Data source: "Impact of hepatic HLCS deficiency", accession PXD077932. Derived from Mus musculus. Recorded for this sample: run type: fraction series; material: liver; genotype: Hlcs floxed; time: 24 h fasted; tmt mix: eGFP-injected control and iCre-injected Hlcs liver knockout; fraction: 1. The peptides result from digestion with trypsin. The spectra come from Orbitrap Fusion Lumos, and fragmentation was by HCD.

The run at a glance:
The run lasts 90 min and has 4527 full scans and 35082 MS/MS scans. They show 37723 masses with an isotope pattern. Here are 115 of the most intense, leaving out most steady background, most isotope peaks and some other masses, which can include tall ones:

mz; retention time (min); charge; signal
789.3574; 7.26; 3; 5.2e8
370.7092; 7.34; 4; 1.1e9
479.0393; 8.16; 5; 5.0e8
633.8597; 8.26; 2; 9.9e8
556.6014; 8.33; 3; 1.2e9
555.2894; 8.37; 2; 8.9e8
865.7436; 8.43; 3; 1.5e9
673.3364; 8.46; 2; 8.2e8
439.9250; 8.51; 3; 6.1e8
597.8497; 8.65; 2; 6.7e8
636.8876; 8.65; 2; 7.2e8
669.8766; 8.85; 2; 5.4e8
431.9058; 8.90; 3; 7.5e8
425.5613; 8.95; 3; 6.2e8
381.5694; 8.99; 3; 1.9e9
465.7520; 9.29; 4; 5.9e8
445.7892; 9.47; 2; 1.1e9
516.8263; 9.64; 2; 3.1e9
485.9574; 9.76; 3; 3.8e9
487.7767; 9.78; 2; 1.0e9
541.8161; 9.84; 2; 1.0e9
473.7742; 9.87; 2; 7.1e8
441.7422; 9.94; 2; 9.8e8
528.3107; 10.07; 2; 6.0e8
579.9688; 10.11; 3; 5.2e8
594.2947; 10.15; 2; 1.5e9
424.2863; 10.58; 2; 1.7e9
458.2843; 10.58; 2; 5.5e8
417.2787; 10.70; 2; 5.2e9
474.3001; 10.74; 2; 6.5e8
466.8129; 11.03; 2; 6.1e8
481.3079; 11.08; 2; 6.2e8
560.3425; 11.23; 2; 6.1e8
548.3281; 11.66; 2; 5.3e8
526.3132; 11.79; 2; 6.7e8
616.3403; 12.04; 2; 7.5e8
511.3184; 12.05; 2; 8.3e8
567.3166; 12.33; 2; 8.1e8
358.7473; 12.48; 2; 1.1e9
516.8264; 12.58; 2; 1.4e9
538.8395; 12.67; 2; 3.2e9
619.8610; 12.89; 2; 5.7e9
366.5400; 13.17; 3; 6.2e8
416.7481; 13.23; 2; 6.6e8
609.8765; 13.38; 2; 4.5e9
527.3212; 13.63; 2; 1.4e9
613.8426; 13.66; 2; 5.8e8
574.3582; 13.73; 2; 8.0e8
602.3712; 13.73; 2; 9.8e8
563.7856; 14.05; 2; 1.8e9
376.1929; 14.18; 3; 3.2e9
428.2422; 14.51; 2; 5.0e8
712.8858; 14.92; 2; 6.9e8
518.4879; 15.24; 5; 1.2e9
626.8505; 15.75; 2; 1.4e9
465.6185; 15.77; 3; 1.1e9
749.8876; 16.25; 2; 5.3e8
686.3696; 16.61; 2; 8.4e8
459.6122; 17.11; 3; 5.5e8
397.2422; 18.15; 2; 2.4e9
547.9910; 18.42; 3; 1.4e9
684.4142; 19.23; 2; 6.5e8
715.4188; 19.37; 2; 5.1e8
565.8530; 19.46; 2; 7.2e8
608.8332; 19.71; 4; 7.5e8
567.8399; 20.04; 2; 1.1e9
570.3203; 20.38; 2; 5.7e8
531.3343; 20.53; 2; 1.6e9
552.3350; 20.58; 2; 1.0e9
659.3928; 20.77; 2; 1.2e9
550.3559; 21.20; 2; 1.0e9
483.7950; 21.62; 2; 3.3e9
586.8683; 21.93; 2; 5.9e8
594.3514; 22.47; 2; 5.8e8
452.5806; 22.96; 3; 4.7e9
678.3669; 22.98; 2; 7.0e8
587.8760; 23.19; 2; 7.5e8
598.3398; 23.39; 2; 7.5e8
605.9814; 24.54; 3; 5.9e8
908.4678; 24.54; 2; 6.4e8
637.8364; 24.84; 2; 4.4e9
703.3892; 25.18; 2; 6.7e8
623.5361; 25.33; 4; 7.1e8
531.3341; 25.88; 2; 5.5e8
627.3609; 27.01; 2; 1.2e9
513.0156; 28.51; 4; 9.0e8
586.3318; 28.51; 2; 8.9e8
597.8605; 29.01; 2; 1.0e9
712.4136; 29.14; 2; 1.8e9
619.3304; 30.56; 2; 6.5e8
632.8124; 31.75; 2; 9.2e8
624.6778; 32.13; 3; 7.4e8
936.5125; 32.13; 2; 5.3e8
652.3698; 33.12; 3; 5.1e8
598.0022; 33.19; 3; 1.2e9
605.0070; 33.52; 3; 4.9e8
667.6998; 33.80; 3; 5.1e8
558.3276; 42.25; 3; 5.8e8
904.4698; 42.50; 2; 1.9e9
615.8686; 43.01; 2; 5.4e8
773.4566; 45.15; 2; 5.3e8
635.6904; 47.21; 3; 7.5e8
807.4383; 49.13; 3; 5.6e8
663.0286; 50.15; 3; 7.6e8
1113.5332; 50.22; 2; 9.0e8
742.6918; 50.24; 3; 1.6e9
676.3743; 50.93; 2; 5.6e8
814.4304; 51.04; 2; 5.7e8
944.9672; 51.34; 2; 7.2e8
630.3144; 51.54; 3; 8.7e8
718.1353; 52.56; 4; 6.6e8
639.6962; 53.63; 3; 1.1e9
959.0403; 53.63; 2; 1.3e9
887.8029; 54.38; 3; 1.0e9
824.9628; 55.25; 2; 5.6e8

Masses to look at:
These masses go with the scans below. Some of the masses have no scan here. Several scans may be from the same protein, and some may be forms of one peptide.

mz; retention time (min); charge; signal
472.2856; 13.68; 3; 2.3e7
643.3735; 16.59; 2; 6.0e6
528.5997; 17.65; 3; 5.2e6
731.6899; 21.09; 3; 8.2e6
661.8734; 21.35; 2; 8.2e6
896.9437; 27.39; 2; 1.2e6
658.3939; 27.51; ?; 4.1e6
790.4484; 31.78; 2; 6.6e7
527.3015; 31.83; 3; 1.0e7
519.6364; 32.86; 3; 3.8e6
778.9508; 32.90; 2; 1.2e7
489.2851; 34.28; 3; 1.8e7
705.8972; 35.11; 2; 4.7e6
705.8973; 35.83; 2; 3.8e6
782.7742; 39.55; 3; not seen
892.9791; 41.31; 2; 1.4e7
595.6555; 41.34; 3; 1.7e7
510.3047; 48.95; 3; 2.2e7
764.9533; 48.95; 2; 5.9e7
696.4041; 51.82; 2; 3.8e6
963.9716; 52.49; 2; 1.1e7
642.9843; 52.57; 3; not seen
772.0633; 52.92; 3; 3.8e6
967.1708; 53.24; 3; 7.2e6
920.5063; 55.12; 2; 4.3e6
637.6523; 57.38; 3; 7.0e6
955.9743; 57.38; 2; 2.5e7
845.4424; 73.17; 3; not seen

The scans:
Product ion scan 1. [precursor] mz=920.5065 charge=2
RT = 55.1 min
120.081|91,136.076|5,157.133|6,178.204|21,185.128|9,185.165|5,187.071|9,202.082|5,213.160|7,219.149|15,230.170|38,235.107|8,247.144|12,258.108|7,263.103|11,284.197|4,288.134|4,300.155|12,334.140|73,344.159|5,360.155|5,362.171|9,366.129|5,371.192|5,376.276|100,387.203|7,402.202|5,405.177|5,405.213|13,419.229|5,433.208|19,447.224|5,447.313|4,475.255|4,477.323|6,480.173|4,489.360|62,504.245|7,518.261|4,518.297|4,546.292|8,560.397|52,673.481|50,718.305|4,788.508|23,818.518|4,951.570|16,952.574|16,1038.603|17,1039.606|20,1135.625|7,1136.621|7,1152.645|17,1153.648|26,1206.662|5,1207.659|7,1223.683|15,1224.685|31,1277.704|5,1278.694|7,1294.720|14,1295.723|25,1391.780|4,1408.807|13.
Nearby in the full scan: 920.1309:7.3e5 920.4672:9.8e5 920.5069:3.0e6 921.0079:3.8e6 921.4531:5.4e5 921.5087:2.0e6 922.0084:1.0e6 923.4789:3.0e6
Interpreted peaks: 376.276 y1 +K[+229.1629]; 489.360 y2 +I; 560.397 y3 +A; 673.481 y4 +L; 788.508 y5 +D; 951.570 y6 +Y; 1038.603 y7 +S; 1152.645 y8 +N; 1223.683 y9 +A; 1294.720 y10 +A; 187.071 b2 +AD; 334.140 b3 +F; 433.208 b4 +V; 546.292 b5 +L; 1135.625 y8-NH3; 1206.662 y9-NH3; 1277.704 y10-NH3; 405.213 a4; 518.297 a5; 157.133 int LA-CO; 185.128 int LA; 185.165 int VL-CO; 202.082 int NS; 213.160 int VL; 219.149 int FV-CO; 235.107 int DF-CO; 247.144 int FV; 263.103 int DF; 284.197 int VLA; 300.155 int DLA; 344.159 int AANS; 362.171 int DFV; 366.129 int SYD; 475.255 int DFVL; 480.173 int NSYD; 120.081 immonium F; 136.076 immonium Y; 230.170 intact tag; 952.574 y6 13C; 1039.606 y7 13C; 1136.621 y8-NH3 13C; 1207.659 y9-NH3 13C
Candidate sequences:
- ADFVLAANSYDLAIK[+229.1629], 99%

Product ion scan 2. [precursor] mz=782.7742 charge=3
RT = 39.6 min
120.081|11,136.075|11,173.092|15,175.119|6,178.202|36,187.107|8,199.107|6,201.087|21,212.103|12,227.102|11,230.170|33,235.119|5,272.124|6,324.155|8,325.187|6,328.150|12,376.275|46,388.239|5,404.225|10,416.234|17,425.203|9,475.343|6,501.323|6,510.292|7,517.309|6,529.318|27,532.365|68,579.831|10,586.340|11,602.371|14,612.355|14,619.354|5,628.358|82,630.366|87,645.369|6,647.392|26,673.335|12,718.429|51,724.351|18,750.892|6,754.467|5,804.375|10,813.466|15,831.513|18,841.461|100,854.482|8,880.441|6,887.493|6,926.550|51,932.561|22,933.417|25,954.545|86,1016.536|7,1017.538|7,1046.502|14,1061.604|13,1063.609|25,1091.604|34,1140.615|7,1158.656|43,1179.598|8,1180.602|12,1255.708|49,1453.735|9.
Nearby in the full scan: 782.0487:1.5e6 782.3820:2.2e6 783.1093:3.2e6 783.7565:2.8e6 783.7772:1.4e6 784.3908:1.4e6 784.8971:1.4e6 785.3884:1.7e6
Interpreted peaks: 376.275 y1 +K[+229.1629]; 475.343 y2 +V; 532.365 y3 +G; 647.392 y4 +D; 718.429 y5 +A; 831.513 y6 +I; 932.561 y7 +T; 1061.604 y8 +E; 1158.656 y9 +P; 579.831 y9^2; 1255.708 y10 +P; 628.358 y10^2; 416.234 b2 +[+229.1629]-GE; 529.318 b3 +L; 630.366 b4 +T; 841.461 b6 +PN; 954.545 b7 +L; 1091.604 b8 +H; 619.354 y10-H2O^2; 612.355 b4-H2O; 388.239 a2; 501.323 a3; 602.371 a4; 813.466 a6; 926.550 a7; 1063.609 a8; 199.107 int TP; 212.103 int PN; 227.102 int PE; 235.119 int HP; 272.124 int DGV; 324.155 int PPE; 325.187 int PNL; 328.150 int PET; 425.203 int PPET; 230.170 intact tag
Candidate sequences:
- [+229.1629]-GELTPNLHPPETIADGVK[+229.1629], 99%

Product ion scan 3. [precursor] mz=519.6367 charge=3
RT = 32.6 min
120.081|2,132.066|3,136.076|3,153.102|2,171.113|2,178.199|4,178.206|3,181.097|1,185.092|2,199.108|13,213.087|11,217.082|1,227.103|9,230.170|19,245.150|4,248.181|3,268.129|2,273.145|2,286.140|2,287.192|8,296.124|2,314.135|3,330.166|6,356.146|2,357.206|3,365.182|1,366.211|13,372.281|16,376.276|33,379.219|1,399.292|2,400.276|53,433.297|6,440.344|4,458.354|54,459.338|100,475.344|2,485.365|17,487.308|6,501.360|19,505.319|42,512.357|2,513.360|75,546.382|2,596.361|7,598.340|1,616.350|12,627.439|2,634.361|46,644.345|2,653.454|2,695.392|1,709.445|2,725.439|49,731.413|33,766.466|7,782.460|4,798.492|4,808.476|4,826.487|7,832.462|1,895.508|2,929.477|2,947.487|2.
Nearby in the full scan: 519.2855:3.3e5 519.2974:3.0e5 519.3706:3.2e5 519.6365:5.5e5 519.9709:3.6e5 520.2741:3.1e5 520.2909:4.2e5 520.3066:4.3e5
Interpreted peaks: 376.276 y1 +K[+229.1629]; 505.319 y2 +E; 634.361 y3 +E; 731.413 y4 +P; 366.211 y4^2; 832.462 y5 +T; 947.487 y6 +D; 287.192 b1 +[+229.1629]-G; 400.276 b2 +L; 513.360 b3 +I; 725.439 b5 +PD; 826.487 b6 +T; 487.308 y2-H2O; 616.350 y3-H2O; 357.206 y4-H2O^2; 929.477 y6-H2O; 808.476 b6-H2O; 372.281 a2; 485.365 a3; 798.492 a6; 171.113 int TP-CO; 181.097 int TP-H2O; 185.092 int PD-CO; 199.108 int TP; 213.087 int PD; 217.082 int DT; 227.103 int PE; 296.124 int PDT-H2O; 314.135 int PDT; 356.146 int PEE; 230.170 intact tag
Candidate sequences:
- [+229.1629]-GLIPDTPEEK[+229.1629], 99%

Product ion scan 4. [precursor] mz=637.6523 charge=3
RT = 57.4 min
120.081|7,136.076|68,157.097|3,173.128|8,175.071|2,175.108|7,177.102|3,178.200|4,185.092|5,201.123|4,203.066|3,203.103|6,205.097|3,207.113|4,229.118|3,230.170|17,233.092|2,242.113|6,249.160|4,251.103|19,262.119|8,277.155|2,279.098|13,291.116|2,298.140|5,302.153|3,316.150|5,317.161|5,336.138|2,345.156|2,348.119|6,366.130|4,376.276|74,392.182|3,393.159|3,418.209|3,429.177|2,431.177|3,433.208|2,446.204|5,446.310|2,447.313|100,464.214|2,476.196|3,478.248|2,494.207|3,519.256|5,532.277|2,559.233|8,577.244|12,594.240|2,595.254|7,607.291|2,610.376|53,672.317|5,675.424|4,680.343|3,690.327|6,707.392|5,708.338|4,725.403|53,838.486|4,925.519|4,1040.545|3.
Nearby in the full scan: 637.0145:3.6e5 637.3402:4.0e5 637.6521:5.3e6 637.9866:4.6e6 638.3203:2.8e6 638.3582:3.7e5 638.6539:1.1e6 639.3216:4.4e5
Interpreted peaks: 376.276 y1 +K[+229.1629]; 447.313 y2 +A; 610.376 y3 +Y; 725.403 y4 +D; 838.486 y5 +L; 925.519 y6 +S; 1040.545 y7 +D; 203.103 b2 +TT; 464.214 b5 +GFG; 595.254 b6 +M; 708.338 b7 +I; 707.392 y4-H2O; 185.092 b2-H2O; 242.113 b3-H2O; 446.204 b5-H2O; 577.244 b6-H2O; 690.327 b7-H2O; 175.108 a2; 680.343 a7; 173.128 int SL-CO; 175.071 int DS-CO; 177.102 int GF-CO; 201.123 int SL; 203.066 int DS; 205.097 int GF; 229.118 int LD; 249.160 int IY-CO; 251.103 int YD-CO; 262.119 int GFG; 277.155 int IY; 279.098 int YD; 298.140 int DSL-H2O; 302.153 int GMI; 316.150 int DSL; 336.138 int FGM; 348.119 int YDS-H2O; 366.130 int YDS; 392.182 int IYD; 393.159 int GFGM; 431.177 int DSLD; 120.081 immonium F; 136.076 immonium Y; 230.170 intact tag
Candidate sequences:
- TTGFGMIYDSLDYAK[+229.1629], 99%

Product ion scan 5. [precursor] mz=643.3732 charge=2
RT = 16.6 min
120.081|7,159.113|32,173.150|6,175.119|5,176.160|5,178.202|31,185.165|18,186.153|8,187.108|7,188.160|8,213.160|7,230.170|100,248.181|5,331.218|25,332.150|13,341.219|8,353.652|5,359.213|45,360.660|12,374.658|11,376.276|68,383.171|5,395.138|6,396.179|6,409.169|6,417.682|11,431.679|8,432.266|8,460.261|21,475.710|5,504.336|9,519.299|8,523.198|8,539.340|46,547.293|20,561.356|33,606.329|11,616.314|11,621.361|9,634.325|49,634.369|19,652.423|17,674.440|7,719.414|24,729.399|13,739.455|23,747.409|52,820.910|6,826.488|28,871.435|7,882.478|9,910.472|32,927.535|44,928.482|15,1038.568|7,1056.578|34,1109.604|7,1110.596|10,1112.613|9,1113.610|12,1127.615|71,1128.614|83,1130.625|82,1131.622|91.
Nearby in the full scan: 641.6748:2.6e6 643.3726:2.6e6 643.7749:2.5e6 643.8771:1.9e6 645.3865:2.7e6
Interpreted peaks: 376.276 y1 +K[+229.1629]; 539.340 y2 +Y; 652.423 y3 +L; 739.455 y4 +S; 826.488 y5 +S; 927.535 y6 +T; 359.213 b1 +[+229.1629]-E; 460.261 b2 +T; 547.293 b3 +S; 634.325 b4 +S; 747.409 b5 +L; 910.472 b6 +Y; 616.314 b4-H2O; 729.399 b5-H2O; 331.218 a1; 432.266 a2; 519.299 a3; 606.329 a4; 719.414 a5; 882.478 a6; 634.369 prec-H2O^2; 230.170 intact tag
Candidate sequences:
- [+229.1629]-ETSSLYK[+229.1629], 99%

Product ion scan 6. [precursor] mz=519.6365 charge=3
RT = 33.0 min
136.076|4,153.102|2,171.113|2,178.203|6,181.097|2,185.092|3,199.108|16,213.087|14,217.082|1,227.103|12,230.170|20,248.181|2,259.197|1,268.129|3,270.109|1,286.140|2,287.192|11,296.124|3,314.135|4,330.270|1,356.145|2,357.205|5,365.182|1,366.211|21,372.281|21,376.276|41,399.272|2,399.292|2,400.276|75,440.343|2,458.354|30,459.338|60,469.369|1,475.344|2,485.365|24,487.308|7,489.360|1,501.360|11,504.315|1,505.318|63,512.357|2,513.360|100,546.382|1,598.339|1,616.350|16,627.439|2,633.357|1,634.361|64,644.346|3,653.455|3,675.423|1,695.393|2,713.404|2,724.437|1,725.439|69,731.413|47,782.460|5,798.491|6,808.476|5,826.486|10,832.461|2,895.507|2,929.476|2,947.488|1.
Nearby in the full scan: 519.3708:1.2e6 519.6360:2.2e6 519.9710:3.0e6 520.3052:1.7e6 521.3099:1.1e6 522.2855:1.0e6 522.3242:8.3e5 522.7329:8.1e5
Same precursor as scan 3 and at about the same time. Recurring here: that scan's b6, y1, y2, y3, y4, y4^2, y5 and y6.
Interpreted peaks: 376.276 y1 +K[+229.1629]; 505.318 y2 +E; 634.361 y3 +E; 731.413 y4 +P; 366.211 y4^2; 832.461 y5 +T; 947.488 y6 +D; 287.192 b1 +[+229.1629]-G; 400.276 b2 +L; 513.360 b3 +I; 725.439 b5 +PD; 826.486 b6 +T; 487.308 y2-H2O; 616.350 y3-H2O; 713.404 y4-H2O; 357.205 y4-H2O^2; 929.476 y6-H2O; 808.476 b6-H2O; 259.197 a1; 372.281 a2; 485.365 a3; 798.491 a6; 171.113 int TP-CO; 181.097 int TP-H2O; 185.092 int PD-CO; 199.108 int TP; 213.087 int PD; 217.082 int DT; 227.103 int PE; 296.124 int PDT-H2O; 314.135 int PDT; 356.145 int PEE; 230.170 intact tag
Candidate sequences:
- [+229.1629]-GLIPDTPEEK[+229.1629], 99%

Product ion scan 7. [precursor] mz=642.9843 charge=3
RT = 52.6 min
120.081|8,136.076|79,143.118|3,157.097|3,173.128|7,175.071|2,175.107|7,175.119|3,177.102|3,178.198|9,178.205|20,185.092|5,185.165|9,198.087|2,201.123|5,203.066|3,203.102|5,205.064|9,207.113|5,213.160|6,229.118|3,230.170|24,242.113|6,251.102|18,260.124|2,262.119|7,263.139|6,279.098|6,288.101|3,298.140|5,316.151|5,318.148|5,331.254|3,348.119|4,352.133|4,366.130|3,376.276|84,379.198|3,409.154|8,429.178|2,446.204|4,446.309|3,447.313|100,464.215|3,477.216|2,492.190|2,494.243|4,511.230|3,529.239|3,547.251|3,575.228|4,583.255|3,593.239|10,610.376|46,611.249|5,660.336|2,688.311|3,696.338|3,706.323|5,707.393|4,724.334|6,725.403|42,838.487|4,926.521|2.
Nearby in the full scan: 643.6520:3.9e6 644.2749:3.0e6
Relative to scan 4, this peptide measures about 16.00 Da heavier. Recurring here: that scan's b2, b5, y1, y2, y3, y4 and y5. Moved by the same mass: that scan's b6 to 611.249, b7 to 724.334.
Interpreted peaks: 376.276 y1 +K[+229.1629]; 447.313 y2 +A; 610.376 y3 +Y; 725.403 y4 +D; 838.487 y5 +L; 203.102 b2 +TT; 260.124 b3 +G; 464.215 b5 +FG; 611.249 b6 +M[+15.9949]; 724.334 b7 +I; 707.393 y4-H2O; 185.092 b2-H2O; 242.113 b3-H2O; 446.204 b5-H2O; 547.251 b6-CH4SO; 593.239 b6-H2O; 660.336 b7-CH4SO; 706.323 b7-H2O; 175.107 a2; 583.255 a6; 696.338 a7; 173.128 int SL-CO; 175.071 int DS-CO; 201.123 int SL; 203.066 int DS; 205.064 int GM[+15.9949]; 229.118 int LD; 251.102 int YD-CO; 262.119 int GFG; 279.098 int YD; 298.140 int DSL-H2O; 316.151 int DSL; 318.148 int GM[+15.9949]I; 348.119 int YDS-H2O; 352.133 int FGM[+15.9949]; 366.130 int YDS; 409.154 int GFGM[+15.9949]; 120.081 immonium F; 136.076 immonium Y; 230.170 intact tag
Candidate sequences:
- TTGFGM[+15.9949]IYDSLDYAK[+229.1629], 99%

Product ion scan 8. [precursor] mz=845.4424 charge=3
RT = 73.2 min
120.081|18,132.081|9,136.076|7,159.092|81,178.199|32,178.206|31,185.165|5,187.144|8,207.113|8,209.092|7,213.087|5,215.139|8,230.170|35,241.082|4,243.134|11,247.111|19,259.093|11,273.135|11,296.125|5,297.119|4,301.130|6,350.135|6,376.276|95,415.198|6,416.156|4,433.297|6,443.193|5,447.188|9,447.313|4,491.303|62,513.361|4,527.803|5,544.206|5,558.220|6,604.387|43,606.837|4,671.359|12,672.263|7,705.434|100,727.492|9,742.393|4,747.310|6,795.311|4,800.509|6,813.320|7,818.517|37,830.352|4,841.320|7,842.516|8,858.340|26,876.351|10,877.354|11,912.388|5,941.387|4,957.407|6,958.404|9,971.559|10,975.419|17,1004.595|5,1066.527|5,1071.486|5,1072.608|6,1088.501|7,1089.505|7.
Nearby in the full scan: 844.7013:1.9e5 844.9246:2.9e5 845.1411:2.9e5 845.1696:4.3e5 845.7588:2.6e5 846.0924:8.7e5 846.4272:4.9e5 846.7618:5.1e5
Interpreted peaks: none made
Candidate sequences: unknown

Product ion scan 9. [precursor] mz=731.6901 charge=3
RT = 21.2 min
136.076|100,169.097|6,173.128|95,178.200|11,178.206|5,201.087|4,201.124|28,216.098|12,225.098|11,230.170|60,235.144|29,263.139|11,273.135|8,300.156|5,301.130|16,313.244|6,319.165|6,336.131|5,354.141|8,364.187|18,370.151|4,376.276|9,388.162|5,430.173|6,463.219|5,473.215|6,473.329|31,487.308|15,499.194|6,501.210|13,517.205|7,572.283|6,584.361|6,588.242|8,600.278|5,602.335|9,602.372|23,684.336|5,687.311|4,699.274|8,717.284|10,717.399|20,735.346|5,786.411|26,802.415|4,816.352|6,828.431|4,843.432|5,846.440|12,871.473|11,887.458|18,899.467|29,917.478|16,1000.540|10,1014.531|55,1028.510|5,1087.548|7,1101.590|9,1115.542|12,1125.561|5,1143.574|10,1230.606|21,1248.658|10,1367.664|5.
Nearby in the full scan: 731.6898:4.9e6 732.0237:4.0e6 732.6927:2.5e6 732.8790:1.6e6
Interpreted peaks: 473.329 y2 +K[+229.1629]P; 602.372 y3 +E; 717.399 y4 +D; 846.440 y5 +E; 917.478 y6 +A; 1014.531 y7 +P; 1143.574 y8 +E; 1230.606 y9 +S; 1367.664 y10 +H; 684.336 y10^2; 201.124 b2 +SL; 364.187 b3 +Y; 584.361 y3-H2O; 828.431 y5-H2O; 899.467 y6-H2O; 1125.561 y8-H2O; 173.128 a2; 169.097 int PA; 201.087 int AE; 225.098 int HS; 235.144 int YV-CO; 263.139 int YV; 273.135 int YH-CO; 300.156 int VAE; 301.130 int YH; 336.131 int HSE-H2O; 354.141 int HSE; 370.151 int YHS-H2O; 388.162 int YHS; 430.173 int EYH; 463.219 int YVAE; 487.308 int EK[+229.1629]; 501.210 int AEYH; 517.205 int EYHS; 602.335 int DEK[+229.1629]; 136.076 immonium Y; 230.170 intact tag
Candidate sequences:
- SLYVAEYHSEPAEDEK[+229.1629]P, 99%

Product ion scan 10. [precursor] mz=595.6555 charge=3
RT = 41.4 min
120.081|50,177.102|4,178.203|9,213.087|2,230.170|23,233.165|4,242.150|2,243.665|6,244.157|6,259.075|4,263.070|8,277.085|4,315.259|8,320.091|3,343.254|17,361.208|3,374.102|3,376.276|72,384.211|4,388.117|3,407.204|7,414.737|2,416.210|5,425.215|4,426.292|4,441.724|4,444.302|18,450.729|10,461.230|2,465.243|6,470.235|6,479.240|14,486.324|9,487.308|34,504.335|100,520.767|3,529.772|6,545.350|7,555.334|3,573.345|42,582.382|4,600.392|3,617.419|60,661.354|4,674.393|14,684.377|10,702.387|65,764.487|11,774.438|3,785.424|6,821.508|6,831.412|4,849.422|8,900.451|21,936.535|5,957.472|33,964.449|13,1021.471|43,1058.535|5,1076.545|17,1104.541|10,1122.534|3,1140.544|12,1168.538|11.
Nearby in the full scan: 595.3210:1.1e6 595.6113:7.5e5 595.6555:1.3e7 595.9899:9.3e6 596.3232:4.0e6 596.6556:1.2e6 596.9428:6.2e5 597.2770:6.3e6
Interpreted peaks: 376.276 y1 +K[+229.1629]; 504.335 y2 +Q; 617.419 y3 +L; 764.487 y4 +F; 821.508 y5 +G; 936.535 y6 +D; 343.254 b1 +[+229.1629]-I; 444.302 b2 +T; 573.345 b3 +E; 702.387 b4 +E; 849.422 b5 +M[+15.9949]; 964.449 b6 +D; 1021.471 b7 +G; 1168.538 b8 +F; 486.324 y2-H2O; 487.308 y2-NH3; 244.157 y2-NH3^2; 600.392 y3-NH3; 426.292 b2-H2O; 555.334 b3-H2O; 684.377 b4-H2O; 785.424 b5-CH4SO; 831.412 b5-H2O; 900.451 b6-CH4SO; 957.472 b7-CH4SO; 1104.541 b8-CH4SO; 315.259 a1; 545.350 a3; 674.393 a4; 1140.544 a8; 242.150 int LQ; 259.075 int EM[+15.9949]-H2O; 263.070 int M[+15.9949]D; 277.085 int EM[+15.9949]; 320.091 int M[+15.9949]DG; 120.081 immonium F; 230.170 intact tag
Candidate sequences:
- [+229.1629]-ITEEM[+15.9949]DGFLQK[+229.1629], 99%

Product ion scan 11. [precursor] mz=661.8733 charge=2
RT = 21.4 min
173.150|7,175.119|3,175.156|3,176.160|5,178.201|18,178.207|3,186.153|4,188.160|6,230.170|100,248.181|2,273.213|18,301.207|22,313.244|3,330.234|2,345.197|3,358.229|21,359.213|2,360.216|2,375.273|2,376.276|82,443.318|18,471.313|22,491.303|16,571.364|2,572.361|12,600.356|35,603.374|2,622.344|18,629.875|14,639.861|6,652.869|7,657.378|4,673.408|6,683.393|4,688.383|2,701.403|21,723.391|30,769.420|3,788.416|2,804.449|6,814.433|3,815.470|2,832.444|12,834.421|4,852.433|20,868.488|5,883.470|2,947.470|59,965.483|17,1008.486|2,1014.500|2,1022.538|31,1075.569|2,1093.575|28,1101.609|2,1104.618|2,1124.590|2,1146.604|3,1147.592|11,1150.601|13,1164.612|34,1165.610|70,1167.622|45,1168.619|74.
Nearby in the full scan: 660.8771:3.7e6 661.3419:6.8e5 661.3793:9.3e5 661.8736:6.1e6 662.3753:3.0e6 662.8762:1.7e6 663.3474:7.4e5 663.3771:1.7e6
Interpreted peaks: 376.276 y1 +K[+229.1629]; 491.303 y2 +D; 622.344 y3 +M; 723.391 y4 +T; 852.433 y5 +E; 1022.538 y7 +GL; 301.207 b1 +[+229.1629]-A; 358.229 b2 +G; 471.313 b3 +L; 600.356 b4 +E; 701.403 b5 +T; 832.444 b6 +M; 947.470 b7 +D; 834.421 y5-H2O; 683.393 b5-H2O; 814.433 b6-H2O; 273.213 a1; 330.234 a2; 443.318 a3; 572.361 a4; 673.408 a5; 804.449 a6; 652.869 prec-H2O^2; 230.170 intact tag
Candidate sequences:
- [+229.1629]-AGLETMDK[+229.1629], 99%

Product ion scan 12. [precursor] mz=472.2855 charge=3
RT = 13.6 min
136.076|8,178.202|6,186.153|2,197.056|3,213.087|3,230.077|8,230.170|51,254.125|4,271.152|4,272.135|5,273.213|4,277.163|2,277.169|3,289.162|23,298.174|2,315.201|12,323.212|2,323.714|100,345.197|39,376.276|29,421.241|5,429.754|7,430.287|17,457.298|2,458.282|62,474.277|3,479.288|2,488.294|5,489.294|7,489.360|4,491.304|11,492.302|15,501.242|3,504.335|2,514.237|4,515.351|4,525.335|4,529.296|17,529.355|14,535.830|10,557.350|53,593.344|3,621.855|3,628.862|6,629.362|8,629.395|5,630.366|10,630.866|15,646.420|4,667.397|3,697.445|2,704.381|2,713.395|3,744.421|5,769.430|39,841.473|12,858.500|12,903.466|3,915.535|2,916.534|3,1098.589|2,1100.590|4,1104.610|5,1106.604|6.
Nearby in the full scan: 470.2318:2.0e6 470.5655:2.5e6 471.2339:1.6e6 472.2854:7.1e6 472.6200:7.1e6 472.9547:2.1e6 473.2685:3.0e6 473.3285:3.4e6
Interpreted peaks: 376.276 y1 +K[+229.1629]; 646.420 y3 +NR; 323.714 y3^2; 858.500 y5 +PD; 429.754 y5^2; 479.288 y6^2 +V; 535.830 y7^2 +L; 345.197 b1 +[+229.1629]-D; 458.282 b2 +L; 557.350 b3 +V; 769.430 b5 +PD; 515.351 y2-NH3; 629.395 y3-NH3; 315.201 y3-NH3^2; 744.421 y4-NH3; 841.473 y5-NH3; 421.241 y5-NH3^2; 430.287 a2; 529.355 a3; 213.087 int PD; 230.077 int DN; 271.152 int NR; 230.170 intact tag
Candidate sequences:
- [+229.1629]-DLVPDNRK[+229.1629], 99%

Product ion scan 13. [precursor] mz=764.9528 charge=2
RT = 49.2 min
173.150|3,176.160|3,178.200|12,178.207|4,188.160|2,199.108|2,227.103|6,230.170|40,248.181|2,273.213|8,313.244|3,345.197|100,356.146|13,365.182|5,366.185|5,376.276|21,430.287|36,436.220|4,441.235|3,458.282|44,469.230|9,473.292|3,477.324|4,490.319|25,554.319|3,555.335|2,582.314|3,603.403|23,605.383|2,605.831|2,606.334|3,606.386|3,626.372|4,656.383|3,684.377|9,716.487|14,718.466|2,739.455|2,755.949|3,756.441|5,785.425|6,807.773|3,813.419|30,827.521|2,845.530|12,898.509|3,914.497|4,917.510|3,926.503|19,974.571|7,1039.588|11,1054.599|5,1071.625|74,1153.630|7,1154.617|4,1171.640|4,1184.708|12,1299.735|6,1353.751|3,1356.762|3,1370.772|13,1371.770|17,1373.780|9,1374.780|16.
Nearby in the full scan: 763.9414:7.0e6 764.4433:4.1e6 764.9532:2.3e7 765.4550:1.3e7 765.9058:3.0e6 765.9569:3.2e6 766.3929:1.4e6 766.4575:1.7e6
Interpreted peaks: 376.276 y1 +K[+229.1629]; 490.319 y2 +N; 603.403 y3 +L; 716.487 y4 +I; 845.530 y5 +E; 974.571 y6 +E; 1071.625 y7 +P; 1184.708 y8 +I; 345.197 b1 +[+229.1629]-D; 458.282 b2 +I; 555.335 b3 +P; 684.377 b4 +E; 813.419 b5 +E; 926.503 b6 +I; 1039.588 b7 +L; 1153.630 b8 +N; 473.292 y2-NH3; 827.521 y5-H2O; 1054.599 y7-NH3; 430.287 a2; 656.383 a4; 785.425 a5; 898.509 a6; 755.949 prec-H2O^2; 756.441 prec-NH3^2; 199.108 int PE-CO; 227.103 int PE; 356.146 int PEE; 469.230 int IPEE; 582.314 int PEEIL; 230.170 intact tag
Candidate sequences:
- [+229.1629]-DIPEEILNK[+229.1629], 99%

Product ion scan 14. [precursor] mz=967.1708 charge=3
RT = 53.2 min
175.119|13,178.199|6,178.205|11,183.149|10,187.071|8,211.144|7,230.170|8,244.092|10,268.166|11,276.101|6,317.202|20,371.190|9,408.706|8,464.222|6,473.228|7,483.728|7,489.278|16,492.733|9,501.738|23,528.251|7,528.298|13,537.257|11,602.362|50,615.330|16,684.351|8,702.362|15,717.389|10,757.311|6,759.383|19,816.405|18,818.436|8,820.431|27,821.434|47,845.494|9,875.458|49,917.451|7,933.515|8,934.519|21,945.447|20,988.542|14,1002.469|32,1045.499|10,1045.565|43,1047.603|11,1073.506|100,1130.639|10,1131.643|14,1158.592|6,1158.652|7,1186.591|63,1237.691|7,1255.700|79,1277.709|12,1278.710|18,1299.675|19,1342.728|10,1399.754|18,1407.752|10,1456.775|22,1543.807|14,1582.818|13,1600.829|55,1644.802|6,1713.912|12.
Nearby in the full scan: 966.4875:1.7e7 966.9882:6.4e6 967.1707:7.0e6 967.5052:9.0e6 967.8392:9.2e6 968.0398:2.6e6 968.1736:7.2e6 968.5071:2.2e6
Interpreted peaks: 175.119 y1 +R; 489.278 y5; 602.362 y6 +I; 717.389 y7 +D; 818.436 y8 +T; 875.458 y9 +G; 988.542 y10 +L; 1045.565 y11 +G; 1158.652 y12 +L; 1255.700 y13 +P; 1342.728 y14 +S; 1399.754 y15 +G; 1456.775 y16 +G; 1543.807 y17 +S; 1600.829 y18 +G; 1713.912 y19 +I; 317.202 b1 +[+229.1629]-S; 528.298 b4 +PGG; 615.330 b5 +S; 702.362 b6 +S; 759.383 b7 +G; 816.405 b8 +G; 945.447 b9 +E; 1002.469 b10 +G; 1073.506 b11 +A; 1186.591 b12 +L; 1299.675 b13 +I; 1644.802 b18; 1237.691 y13-H2O; 1582.818 y18-H2O; 684.351 b6-H2O; 917.451 a9; 1158.592 a12; 183.149 int PL-CO; 187.071 int GE; 211.144 int PL; 244.092 int GGE; 268.166 int PLG; 371.190 int EGAL; 230.170 intact tag
Candidate sequences:
- [+229.1629]-SPGGSSGGEGALIGSGGSPLGLGTDIGGSIR, 99%

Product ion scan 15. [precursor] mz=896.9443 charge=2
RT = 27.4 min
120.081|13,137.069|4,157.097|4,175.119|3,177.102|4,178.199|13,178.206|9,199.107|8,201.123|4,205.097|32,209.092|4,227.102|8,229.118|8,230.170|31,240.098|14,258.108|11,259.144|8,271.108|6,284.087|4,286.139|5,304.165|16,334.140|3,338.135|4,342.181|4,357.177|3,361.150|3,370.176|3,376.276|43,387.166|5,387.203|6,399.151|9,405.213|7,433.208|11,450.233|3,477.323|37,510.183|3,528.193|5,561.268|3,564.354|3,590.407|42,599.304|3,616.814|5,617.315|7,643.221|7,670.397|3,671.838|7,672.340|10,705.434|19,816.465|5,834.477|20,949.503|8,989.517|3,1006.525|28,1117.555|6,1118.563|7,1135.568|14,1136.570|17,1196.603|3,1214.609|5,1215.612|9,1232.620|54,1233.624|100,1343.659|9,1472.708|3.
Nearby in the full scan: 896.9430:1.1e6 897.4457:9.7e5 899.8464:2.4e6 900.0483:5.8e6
Interpreted peaks: 376.276 y1 +K[+229.1629]; 477.323 y2 +T; 590.407 y3 +L; 705.434 y4 +D; 834.477 y5 +E; 949.503 y6 +D; 1006.525 y7 +G; 1135.568 y8 +E; 1232.620 y9 +P; 616.814 y9^2; 205.097 b2 +FG; 304.165 b3 +V; 433.208 b4 +E; 561.268 b5 +Q; 816.465 y5-H2O; 1117.555 y8-H2O; 1214.609 y9-H2O; 1343.659 y10-NH3; 671.838 y10-H2O^2; 1472.708 y11-NH3; 177.102 a2; 405.213 a4; 157.097 int GV; 199.107 int PE-CO; 201.123 int VE-CO; 209.092 int PE-H2O; 227.102 int PE; 229.118 int VE; 240.098 int EQ-H2O; 258.108 int EQ; 286.139 int GVE; 357.177 int VEQ; 399.151 int PEGD; 528.193 int PEGDE; 643.221 int PEGDED; 120.081 immonium F; 230.170 intact tag; 617.315 y9^2 13C; 672.340 y10-H2O^2 13C; 1118.563 y8-H2O 13C; 1136.570 y8 13C
Candidate sequences:
- FGVEQPEGDEDLTK[+229.1629], 99%

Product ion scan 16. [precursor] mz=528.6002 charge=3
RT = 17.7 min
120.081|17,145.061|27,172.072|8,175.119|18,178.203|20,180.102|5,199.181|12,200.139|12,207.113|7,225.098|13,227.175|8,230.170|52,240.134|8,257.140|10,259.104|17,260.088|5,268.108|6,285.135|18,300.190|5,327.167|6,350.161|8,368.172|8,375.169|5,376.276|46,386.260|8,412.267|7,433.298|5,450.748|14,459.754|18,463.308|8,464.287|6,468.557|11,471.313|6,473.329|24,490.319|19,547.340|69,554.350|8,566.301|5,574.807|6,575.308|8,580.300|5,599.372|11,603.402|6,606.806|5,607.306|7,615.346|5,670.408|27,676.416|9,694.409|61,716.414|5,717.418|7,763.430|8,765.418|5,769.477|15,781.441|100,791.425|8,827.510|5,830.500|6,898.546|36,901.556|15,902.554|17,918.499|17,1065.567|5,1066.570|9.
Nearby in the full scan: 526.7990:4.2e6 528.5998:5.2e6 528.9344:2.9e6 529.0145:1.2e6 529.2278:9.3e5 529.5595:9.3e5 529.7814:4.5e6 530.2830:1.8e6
Interpreted peaks: 376.276 y1 +K[+229.1629]; 490.319 y2 +N; 547.340 y3 +G; 694.409 y4 +F; 781.441 y5 +S; 918.499 y6 +H; 459.754 y6^2; 1065.567 y7 +F; 606.806 y8^2 +M[+15.9949]; 145.061 b2 +SG; 259.104 b3 +N; 763.430 y5-H2O; 450.748 y6-H2O^2; 574.807 y8-CH4SO^2; 172.072 int GN; 225.098 int HS; 257.140 int FH-CO; 285.135 int FH; 375.169 int NIM[+15.9949]; 120.081 immonium F; 230.170 intact tag; 575.308 y8-CH4SO^2 13C; 607.306 y8^2 13C
Candidate sequences:
- SGNIM[+15.9949]FHSFGNK[+229.1629], 99%

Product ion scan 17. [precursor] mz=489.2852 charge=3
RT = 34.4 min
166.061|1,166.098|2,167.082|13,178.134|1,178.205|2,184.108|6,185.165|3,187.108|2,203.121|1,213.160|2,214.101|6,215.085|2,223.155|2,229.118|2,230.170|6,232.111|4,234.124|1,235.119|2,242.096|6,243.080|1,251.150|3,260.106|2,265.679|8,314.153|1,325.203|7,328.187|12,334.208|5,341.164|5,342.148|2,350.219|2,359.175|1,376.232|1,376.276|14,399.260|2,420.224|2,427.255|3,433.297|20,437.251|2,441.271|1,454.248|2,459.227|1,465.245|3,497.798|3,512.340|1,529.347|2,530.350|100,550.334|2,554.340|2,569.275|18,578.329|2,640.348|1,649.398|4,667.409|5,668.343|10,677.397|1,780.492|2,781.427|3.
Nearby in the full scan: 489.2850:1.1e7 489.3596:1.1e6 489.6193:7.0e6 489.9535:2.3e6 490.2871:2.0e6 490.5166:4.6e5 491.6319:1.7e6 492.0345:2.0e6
Interpreted peaks: 376.276 y1 +K[+229.1629]; 433.297 y2 +G; 530.350 y3 +P; 265.679 y3^2; 667.409 y4 +H; 334.208 y4^2; 780.492 y5 +L; 497.798 y7^2 +DV; 554.340 y8^2 +I; 260.106 b2 +QM; 359.175 b3 +V; 512.340 y3-H2O; 649.398 y4-H2O; 242.096 b2-H2O; 243.080 b2-NH3; 341.164 b3-H2O; 342.148 b3-NH3; 454.248 b4-H2O; 569.275 b5-H2O; 668.343 b6-H2O; 781.427 b7-H2O; 232.111 a2; 185.165 int VI-CO; 213.160 int VI; 223.155 int LH-CO; 229.118 int ID; 235.119 int HP; 251.150 int LH; 328.187 int VID; 350.219 int VLH; 427.255 int VIDV; 441.271 int IDVL; 459.227 int MVID; 465.245 int DVLH; 230.170 intact tag
Candidate sequences:
- QMVIDVLHPGK[+229.1629], 99%

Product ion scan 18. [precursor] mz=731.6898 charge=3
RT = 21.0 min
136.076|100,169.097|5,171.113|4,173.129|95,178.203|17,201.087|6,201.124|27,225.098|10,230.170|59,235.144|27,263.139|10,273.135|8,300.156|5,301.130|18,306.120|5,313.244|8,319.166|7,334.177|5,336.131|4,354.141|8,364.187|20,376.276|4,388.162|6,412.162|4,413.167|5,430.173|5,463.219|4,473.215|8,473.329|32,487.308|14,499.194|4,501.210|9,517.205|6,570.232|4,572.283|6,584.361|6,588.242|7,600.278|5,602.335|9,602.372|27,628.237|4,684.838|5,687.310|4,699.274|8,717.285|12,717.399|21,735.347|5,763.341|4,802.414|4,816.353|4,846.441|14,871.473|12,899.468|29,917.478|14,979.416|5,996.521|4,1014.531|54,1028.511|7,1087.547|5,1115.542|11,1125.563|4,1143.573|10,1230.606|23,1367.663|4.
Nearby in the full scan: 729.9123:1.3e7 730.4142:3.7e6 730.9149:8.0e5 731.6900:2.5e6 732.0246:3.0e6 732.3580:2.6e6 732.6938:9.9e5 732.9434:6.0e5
Same precursor as scan 9 and at about the same time. Shared peaks include scan 9's y3, y4, y5, y6, y7, y8, y9 and y10.
Interpreted peaks: 473.329 y2 +K[+229.1629]P; 602.372 y3 +E; 717.399 y4 +D; 846.441 y5 +E; 917.478 y6 +A; 1014.531 y7 +P; 1143.573 y8 +E; 1230.606 y9 +S; 1367.663 y10 +H; 201.124 b2 +SL; 364.187 b3 +Y; 584.361 y3-H2O; 899.468 y6-H2O; 996.521 y7-H2O; 1125.563 y8-H2O; 173.129 a2; 169.097 int PA; 171.113 int VA; 201.087 int AE; 225.098 int HS; 235.144 int YV-CO; 263.139 int YV; 273.135 int YH-CO; 300.156 int VAE; 301.130 int YH; 334.177 int YVA; 336.131 int HSE-H2O; 354.141 int HSE; 388.162 int YHS; 412.162 int EYH-H2O; 413.167 int PAED; 430.173 int EYH; 463.219 int YVAE; 487.308 int EK[+229.1629]; 501.210 int AEYH; 517.205 int EYHS; 602.335 int DEK[+229.1629]; 136.076 immonium Y; 230.170 intact tag
Candidate sequences:
- SLYVAEYHSEPAEDEK[+229.1629]P, 99%

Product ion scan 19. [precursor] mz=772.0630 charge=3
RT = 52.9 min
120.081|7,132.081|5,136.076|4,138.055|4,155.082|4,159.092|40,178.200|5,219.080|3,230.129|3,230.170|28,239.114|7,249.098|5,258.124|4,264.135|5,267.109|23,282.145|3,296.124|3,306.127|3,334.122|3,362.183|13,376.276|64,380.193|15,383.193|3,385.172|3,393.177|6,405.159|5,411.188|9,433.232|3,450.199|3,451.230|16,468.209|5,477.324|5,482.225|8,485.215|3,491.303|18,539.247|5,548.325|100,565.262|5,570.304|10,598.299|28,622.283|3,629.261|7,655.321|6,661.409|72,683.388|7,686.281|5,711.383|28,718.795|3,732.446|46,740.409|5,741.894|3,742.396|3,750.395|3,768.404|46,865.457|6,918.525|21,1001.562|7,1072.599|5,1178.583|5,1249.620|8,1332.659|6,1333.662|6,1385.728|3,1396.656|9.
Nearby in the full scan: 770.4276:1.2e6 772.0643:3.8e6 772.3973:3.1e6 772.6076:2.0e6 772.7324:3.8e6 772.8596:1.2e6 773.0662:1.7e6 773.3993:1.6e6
Interpreted peaks: 376.276 y1 +K[+229.1629]; 491.303 y2 +D; 548.325 y3 +G; 661.409 y4 +L; 732.446 y5 +A; 918.525 y6 +W; 267.109 b2 +HE; 380.193 b3 +I; 451.230 b4 +A; 598.299 b5 +F; 711.383 b6 +L; 768.404 b7 +G; 865.457 b8 +P; 433.232 b8^2; 1178.583 b11 +PSE; 1249.620 b12 +A; 1396.656 b13 +M[+15.9949]; 1001.562 y7-CH4SO; 1072.599 y8-CH4SO; 1385.728 y11-CH4SO; 249.098 b2-H2O; 362.183 b3-H2O; 750.395 b7-H2O; 1332.659 b13-CH4SO; 239.114 a2; 570.304 a5; 683.388 a6; 740.409 a7; 155.082 int GP; 219.080 int AM[+15.9949]; 230.129 int WA-CO; 258.124 int WA; 264.135 int PPS-H2O; 282.145 int PPS; 306.127 int M[+15.9949]W-CO; 334.122 int M[+15.9949]W; 385.172 int PSEA; 405.159 int AM[+15.9949]W; 411.188 int PPSE; 482.225 int PPSEA; 629.261 int PPSEAM[+15.9949]; 120.081 immonium F; 159.092 immonium W; 230.170 intact tag; 1333.662 b13-CH4SO 13C
Candidate sequences:
- HEIAFLGPPSEAM[+15.9949]WALGDK[+229.1629], 99%

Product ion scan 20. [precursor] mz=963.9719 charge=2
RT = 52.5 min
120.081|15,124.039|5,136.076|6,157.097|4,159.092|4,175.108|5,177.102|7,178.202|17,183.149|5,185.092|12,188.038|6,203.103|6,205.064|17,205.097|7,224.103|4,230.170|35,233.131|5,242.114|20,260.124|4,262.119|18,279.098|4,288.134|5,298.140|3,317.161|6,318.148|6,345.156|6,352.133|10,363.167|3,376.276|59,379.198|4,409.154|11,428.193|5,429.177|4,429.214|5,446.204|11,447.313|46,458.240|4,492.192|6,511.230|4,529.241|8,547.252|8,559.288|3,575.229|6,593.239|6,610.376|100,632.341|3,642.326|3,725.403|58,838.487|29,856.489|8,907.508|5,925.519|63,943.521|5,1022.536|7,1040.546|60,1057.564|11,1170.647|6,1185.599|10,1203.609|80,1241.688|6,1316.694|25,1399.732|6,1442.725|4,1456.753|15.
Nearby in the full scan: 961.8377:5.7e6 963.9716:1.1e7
The same neutral mass as scan 7, in a different charge state and at about the same time. The peaks in common include that scan's b2, b3, y1, y2, y3, y4 and y5.
Interpreted peaks: 376.276 y1 +K[+229.1629]; 447.313 y2 +A; 610.376 y3 +Y; 725.403 y4 +D; 838.487 y5 +L; 925.519 y6 +S; 1040.546 y7 +D; 1203.609 y8 +Y; 1316.694 y9 +I; 203.103 b2 +TT; 260.124 b3 +G; 907.508 y6-H2O; 1022.536 y7-H2O; 1185.599 y8-H2O; 1399.732 y10-CH4SO; 1456.753 y11-CH4SO; 185.092 b2-H2O; 242.114 b3-H2O; 446.204 b5-H2O; 547.252 b6-CH4SO; 593.239 b6-H2O; 175.108 a2; 177.102 int GF-CO; 205.064 int GM[+15.9949]; 205.097 int GF; 262.119 int GFG; 279.098 int YD; 318.148 int GM[+15.9949]I; 352.133 int FGM[+15.9949]; 363.167 int TGFG; 409.154 int GFGM[+15.9949]; 120.081 immonium F; 136.076 immonium Y; 230.170 intact tag
Candidate sequences:
- TTGFGM[+15.9949]IYDSLDYAK[+229.1629], 99%

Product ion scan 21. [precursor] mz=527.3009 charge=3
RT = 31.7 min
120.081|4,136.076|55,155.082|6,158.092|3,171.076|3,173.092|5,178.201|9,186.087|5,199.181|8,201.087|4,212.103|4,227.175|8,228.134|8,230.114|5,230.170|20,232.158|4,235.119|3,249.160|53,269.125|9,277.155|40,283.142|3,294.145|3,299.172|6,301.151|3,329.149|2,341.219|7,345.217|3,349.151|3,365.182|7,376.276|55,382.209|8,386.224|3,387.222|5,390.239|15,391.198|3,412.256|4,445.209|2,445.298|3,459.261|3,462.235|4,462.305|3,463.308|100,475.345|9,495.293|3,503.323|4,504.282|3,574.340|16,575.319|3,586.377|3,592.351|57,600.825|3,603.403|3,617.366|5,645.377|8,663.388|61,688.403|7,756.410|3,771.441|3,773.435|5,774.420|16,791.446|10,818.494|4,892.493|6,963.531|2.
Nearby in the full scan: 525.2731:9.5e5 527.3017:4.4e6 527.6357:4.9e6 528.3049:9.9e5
Interpreted peaks: 376.276 y1 +K[+229.1629]; 463.308 y2 +S; 232.158 y2^2; 592.351 y3 +E; 663.388 y4 +A; 791.446 y5 +Q; 892.493 y6 +T; 963.531 y7 +A; 277.155 b2 +YL; 390.239 b3 +I; 503.323 b4 +L; 617.366 b5 +N; 688.403 b6 +A; 445.298 y2-H2O; 574.340 y3-H2O; 575.319 y3-NH3; 645.377 y4-H2O; 773.435 y5-H2O; 774.420 y5-NH3; 387.222 y5-H2O^2; 771.441 b7-H2O; 249.160 a2; 155.082 int AT-H2O; 158.092 int NA-CO; 173.092 int AT; 186.087 int NA; 199.181 int LI-CO; 201.087 int AE; 212.103 int TQ-H2O; 227.175 int LI; 228.134 int LN; 230.114 int TQ; 283.142 int ATQ-H2O; 299.172 int LNA; 301.151 int ATQ; 329.149 int QAE; 341.219 int ILN; 412.256 int ILNA; 136.076 immonium Y; 230.170 intact tag
Candidate sequences:
- YLILNATQAESK[+229.1629], 99%

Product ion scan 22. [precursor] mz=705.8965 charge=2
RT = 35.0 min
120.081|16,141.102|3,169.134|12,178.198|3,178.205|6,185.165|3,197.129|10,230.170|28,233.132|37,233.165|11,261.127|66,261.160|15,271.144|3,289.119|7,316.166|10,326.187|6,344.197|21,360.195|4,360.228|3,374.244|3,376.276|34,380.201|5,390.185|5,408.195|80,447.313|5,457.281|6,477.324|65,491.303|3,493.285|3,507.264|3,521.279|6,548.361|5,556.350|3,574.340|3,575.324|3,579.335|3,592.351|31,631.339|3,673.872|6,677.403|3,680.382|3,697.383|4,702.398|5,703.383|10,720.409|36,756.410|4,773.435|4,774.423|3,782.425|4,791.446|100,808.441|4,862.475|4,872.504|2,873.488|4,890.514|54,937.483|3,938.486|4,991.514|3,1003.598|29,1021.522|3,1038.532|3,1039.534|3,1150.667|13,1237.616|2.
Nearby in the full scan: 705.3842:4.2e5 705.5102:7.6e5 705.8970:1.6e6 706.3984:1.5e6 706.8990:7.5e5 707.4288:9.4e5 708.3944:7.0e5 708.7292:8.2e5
Interpreted peaks: 376.276 y1 +K[+229.1629]; 477.324 y2 +T; 592.351 y3 +D; 720.409 y4 +Q; 791.446 y5 +A; 890.514 y6 +V; 1003.598 y7 +L; 1150.667 y8 +F; 261.127 b2 +M[+15.9949]L; 408.195 b3 +F; 521.279 b4 +L; 574.340 y3-H2O; 575.324 y3-NH3; 702.398 y4-H2O; 703.383 y4-NH3; 773.435 y5-H2O; 774.423 y5-NH3; 872.504 y6-H2O; 873.488 y6-NH3; 197.129 b2-CH4SO; 344.197 b3-CH4SO; 390.185 b3-H2O; 457.281 b4-CH4SO; 556.350 b5-CH4SO; 233.132 a2; 380.201 a3; 493.285 a4; 697.383 prec-NH3^2; 233.165 int LF-CO; 261.160 int LF; 360.228 int FLV; 374.244 int LFL; 120.081 immonium F; 230.170 intact tag
Candidate sequences:
- M[+15.9949]LFLVAQDTK[+229.1629], 99%

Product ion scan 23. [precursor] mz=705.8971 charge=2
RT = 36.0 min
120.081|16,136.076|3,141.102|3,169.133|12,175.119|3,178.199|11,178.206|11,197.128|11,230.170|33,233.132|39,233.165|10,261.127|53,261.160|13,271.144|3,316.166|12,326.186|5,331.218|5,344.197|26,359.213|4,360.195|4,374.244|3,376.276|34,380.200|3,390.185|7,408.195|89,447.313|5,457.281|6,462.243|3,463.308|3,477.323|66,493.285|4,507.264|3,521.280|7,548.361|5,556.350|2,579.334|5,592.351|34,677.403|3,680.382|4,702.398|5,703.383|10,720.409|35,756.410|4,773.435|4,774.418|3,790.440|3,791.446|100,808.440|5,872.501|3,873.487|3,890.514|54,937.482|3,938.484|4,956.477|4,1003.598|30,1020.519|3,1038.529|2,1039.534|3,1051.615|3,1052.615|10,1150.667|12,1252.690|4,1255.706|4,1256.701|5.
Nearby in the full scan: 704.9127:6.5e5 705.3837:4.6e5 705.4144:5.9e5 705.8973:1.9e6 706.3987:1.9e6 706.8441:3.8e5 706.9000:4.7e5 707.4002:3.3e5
Same precursor as scan 22. Shared peaks include that scan's y1, y2, y3, y4, y5, y6, y7 and y8.
Interpreted peaks: 376.276 y1 +K[+229.1629]; 477.323 y2 +T; 592.351 y3 +D; 720.409 y4 +Q; 791.446 y5 +A; 890.514 y6 +V; 1003.598 y7 +L; 1150.667 y8 +F; 261.127 b2 +M[+15.9949]L; 408.195 b3 +F; 521.280 b4 +L; 702.398 y4-H2O; 703.383 y4-NH3; 773.435 y5-H2O; 774.418 y5-NH3; 872.501 y6-H2O; 873.487 y6-NH3; 197.128 b2-CH4SO; 344.197 b3-CH4SO; 390.185 b3-H2O; 457.281 b4-CH4SO; 556.350 b5-CH4SO; 233.132 a2; 380.200 a3; 493.285 a4; 233.165 int LF-CO; 261.160 int LF; 374.244 int LFL; 120.081 immonium F; 230.170 intact tag
Candidate sequences:
- M[+15.9949]LFLVAQDTK[+229.1629], 99%

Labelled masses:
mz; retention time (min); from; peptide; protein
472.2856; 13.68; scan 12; [+229.1629]-DLVPDNRK[+229.1629]; RTRAF
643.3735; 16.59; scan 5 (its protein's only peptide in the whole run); [+229.1629]-ETSSLYK[+229.1629]; Nipsnap2 (rests on one peptide)
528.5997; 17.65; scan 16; SGNIM[+15.9949]FHSFGNK[+229.1629]; Acacb
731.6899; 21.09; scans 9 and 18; SLYVAEYHSEPAEDEK[+229.1629]P; Ddx6
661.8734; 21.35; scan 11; [+229.1629]-AGLETMDK[+229.1629]; Faah
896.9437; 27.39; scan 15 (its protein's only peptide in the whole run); FGVEQPEGDEDLTK[+229.1629]; Polr2a (rests on one peptide)
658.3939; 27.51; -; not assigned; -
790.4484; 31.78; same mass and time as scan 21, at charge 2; YLILNATQAESK[+229.1629]; Ywhab
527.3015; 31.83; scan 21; YLILNATQAESK[+229.1629]; Ywhab
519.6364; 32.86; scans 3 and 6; [+229.1629]-GLIPDTPEEK[+229.1629]; Srr
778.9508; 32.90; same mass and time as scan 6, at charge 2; [+229.1629]-GLIPDTPEEK[+229.1629]; Srr
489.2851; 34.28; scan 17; QMVIDVLHPGK[+229.1629]; Rps24
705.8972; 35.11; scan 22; M[+15.9949]LFLVAQDTK[+229.1629]; Irgm1
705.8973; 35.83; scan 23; M[+15.9949]LFLVAQDTK[+229.1629]; Irgm1
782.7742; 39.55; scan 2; [+229.1629]-GELTPNLHPPETIADGVK[+229.1629]; Srr
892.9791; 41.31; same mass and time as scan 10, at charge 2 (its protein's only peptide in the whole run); [+229.1629]-ITEEM[+15.9949]DGFLQK[+229.1629]; Pmm2 (rests on one peptide)
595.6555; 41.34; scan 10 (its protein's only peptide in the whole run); [+229.1629]-ITEEM[+15.9949]DGFLQK[+229.1629]; Pmm2 (rests on one peptide)
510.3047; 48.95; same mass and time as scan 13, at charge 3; [+229.1629]-DIPEEILNK[+229.1629]; Sult1d1
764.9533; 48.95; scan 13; [+229.1629]-DIPEEILNK[+229.1629]; Sult1d1
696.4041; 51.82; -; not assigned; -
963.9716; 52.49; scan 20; TTGFGM[+15.9949]IYDSLDYAK[+229.1629]; Rps24
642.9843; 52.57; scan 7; TTGFGM[+15.9949]IYDSLDYAK[+229.1629]; Rps24
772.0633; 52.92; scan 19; HEIAFLGPPSEAM[+15.9949]WALGDK[+229.1629]; Acacb
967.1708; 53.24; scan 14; [+229.1629]-SPGGSSGGEGALIGSGGSPLGLGTDIGGSIR; Faah
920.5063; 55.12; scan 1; ADFVLAANSYDLAIK[+229.1629]; Fkbp8
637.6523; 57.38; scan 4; TTGFGMIYDSLDYAK[+229.1629]; Rps24
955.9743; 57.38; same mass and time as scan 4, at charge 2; TTGFGMIYDSLDYAK[+229.1629]; Rps24
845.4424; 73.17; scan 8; not assigned; -

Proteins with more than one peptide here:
- Scans 2, 3 and 6: 2 peptides of Serine racemase (Srr, Q9QZX7). These scans cover residues 66-75 and 224-241 of its 339 residues.
- Scans 4, 7, 17 and 20: 2 peptides of Small ribosomal subunit protein eS24 (Rps24, P62849). These scans cover residues 22-32 and 69-83 of its 133 residues.
- Scans 11 and 14: 2 peptides of Fatty-acid amide hydrolase 1 (Faah, O08914). These scans cover residues 50-57 and 213-243 of its 579 residues.
- Scans 16 and 19: 2 peptides of Acetyl-CoA carboxylase 2 (Acacb, E9Q4Z2). These scans cover residues 357-375 and 1662-1673 of its 2448 residues.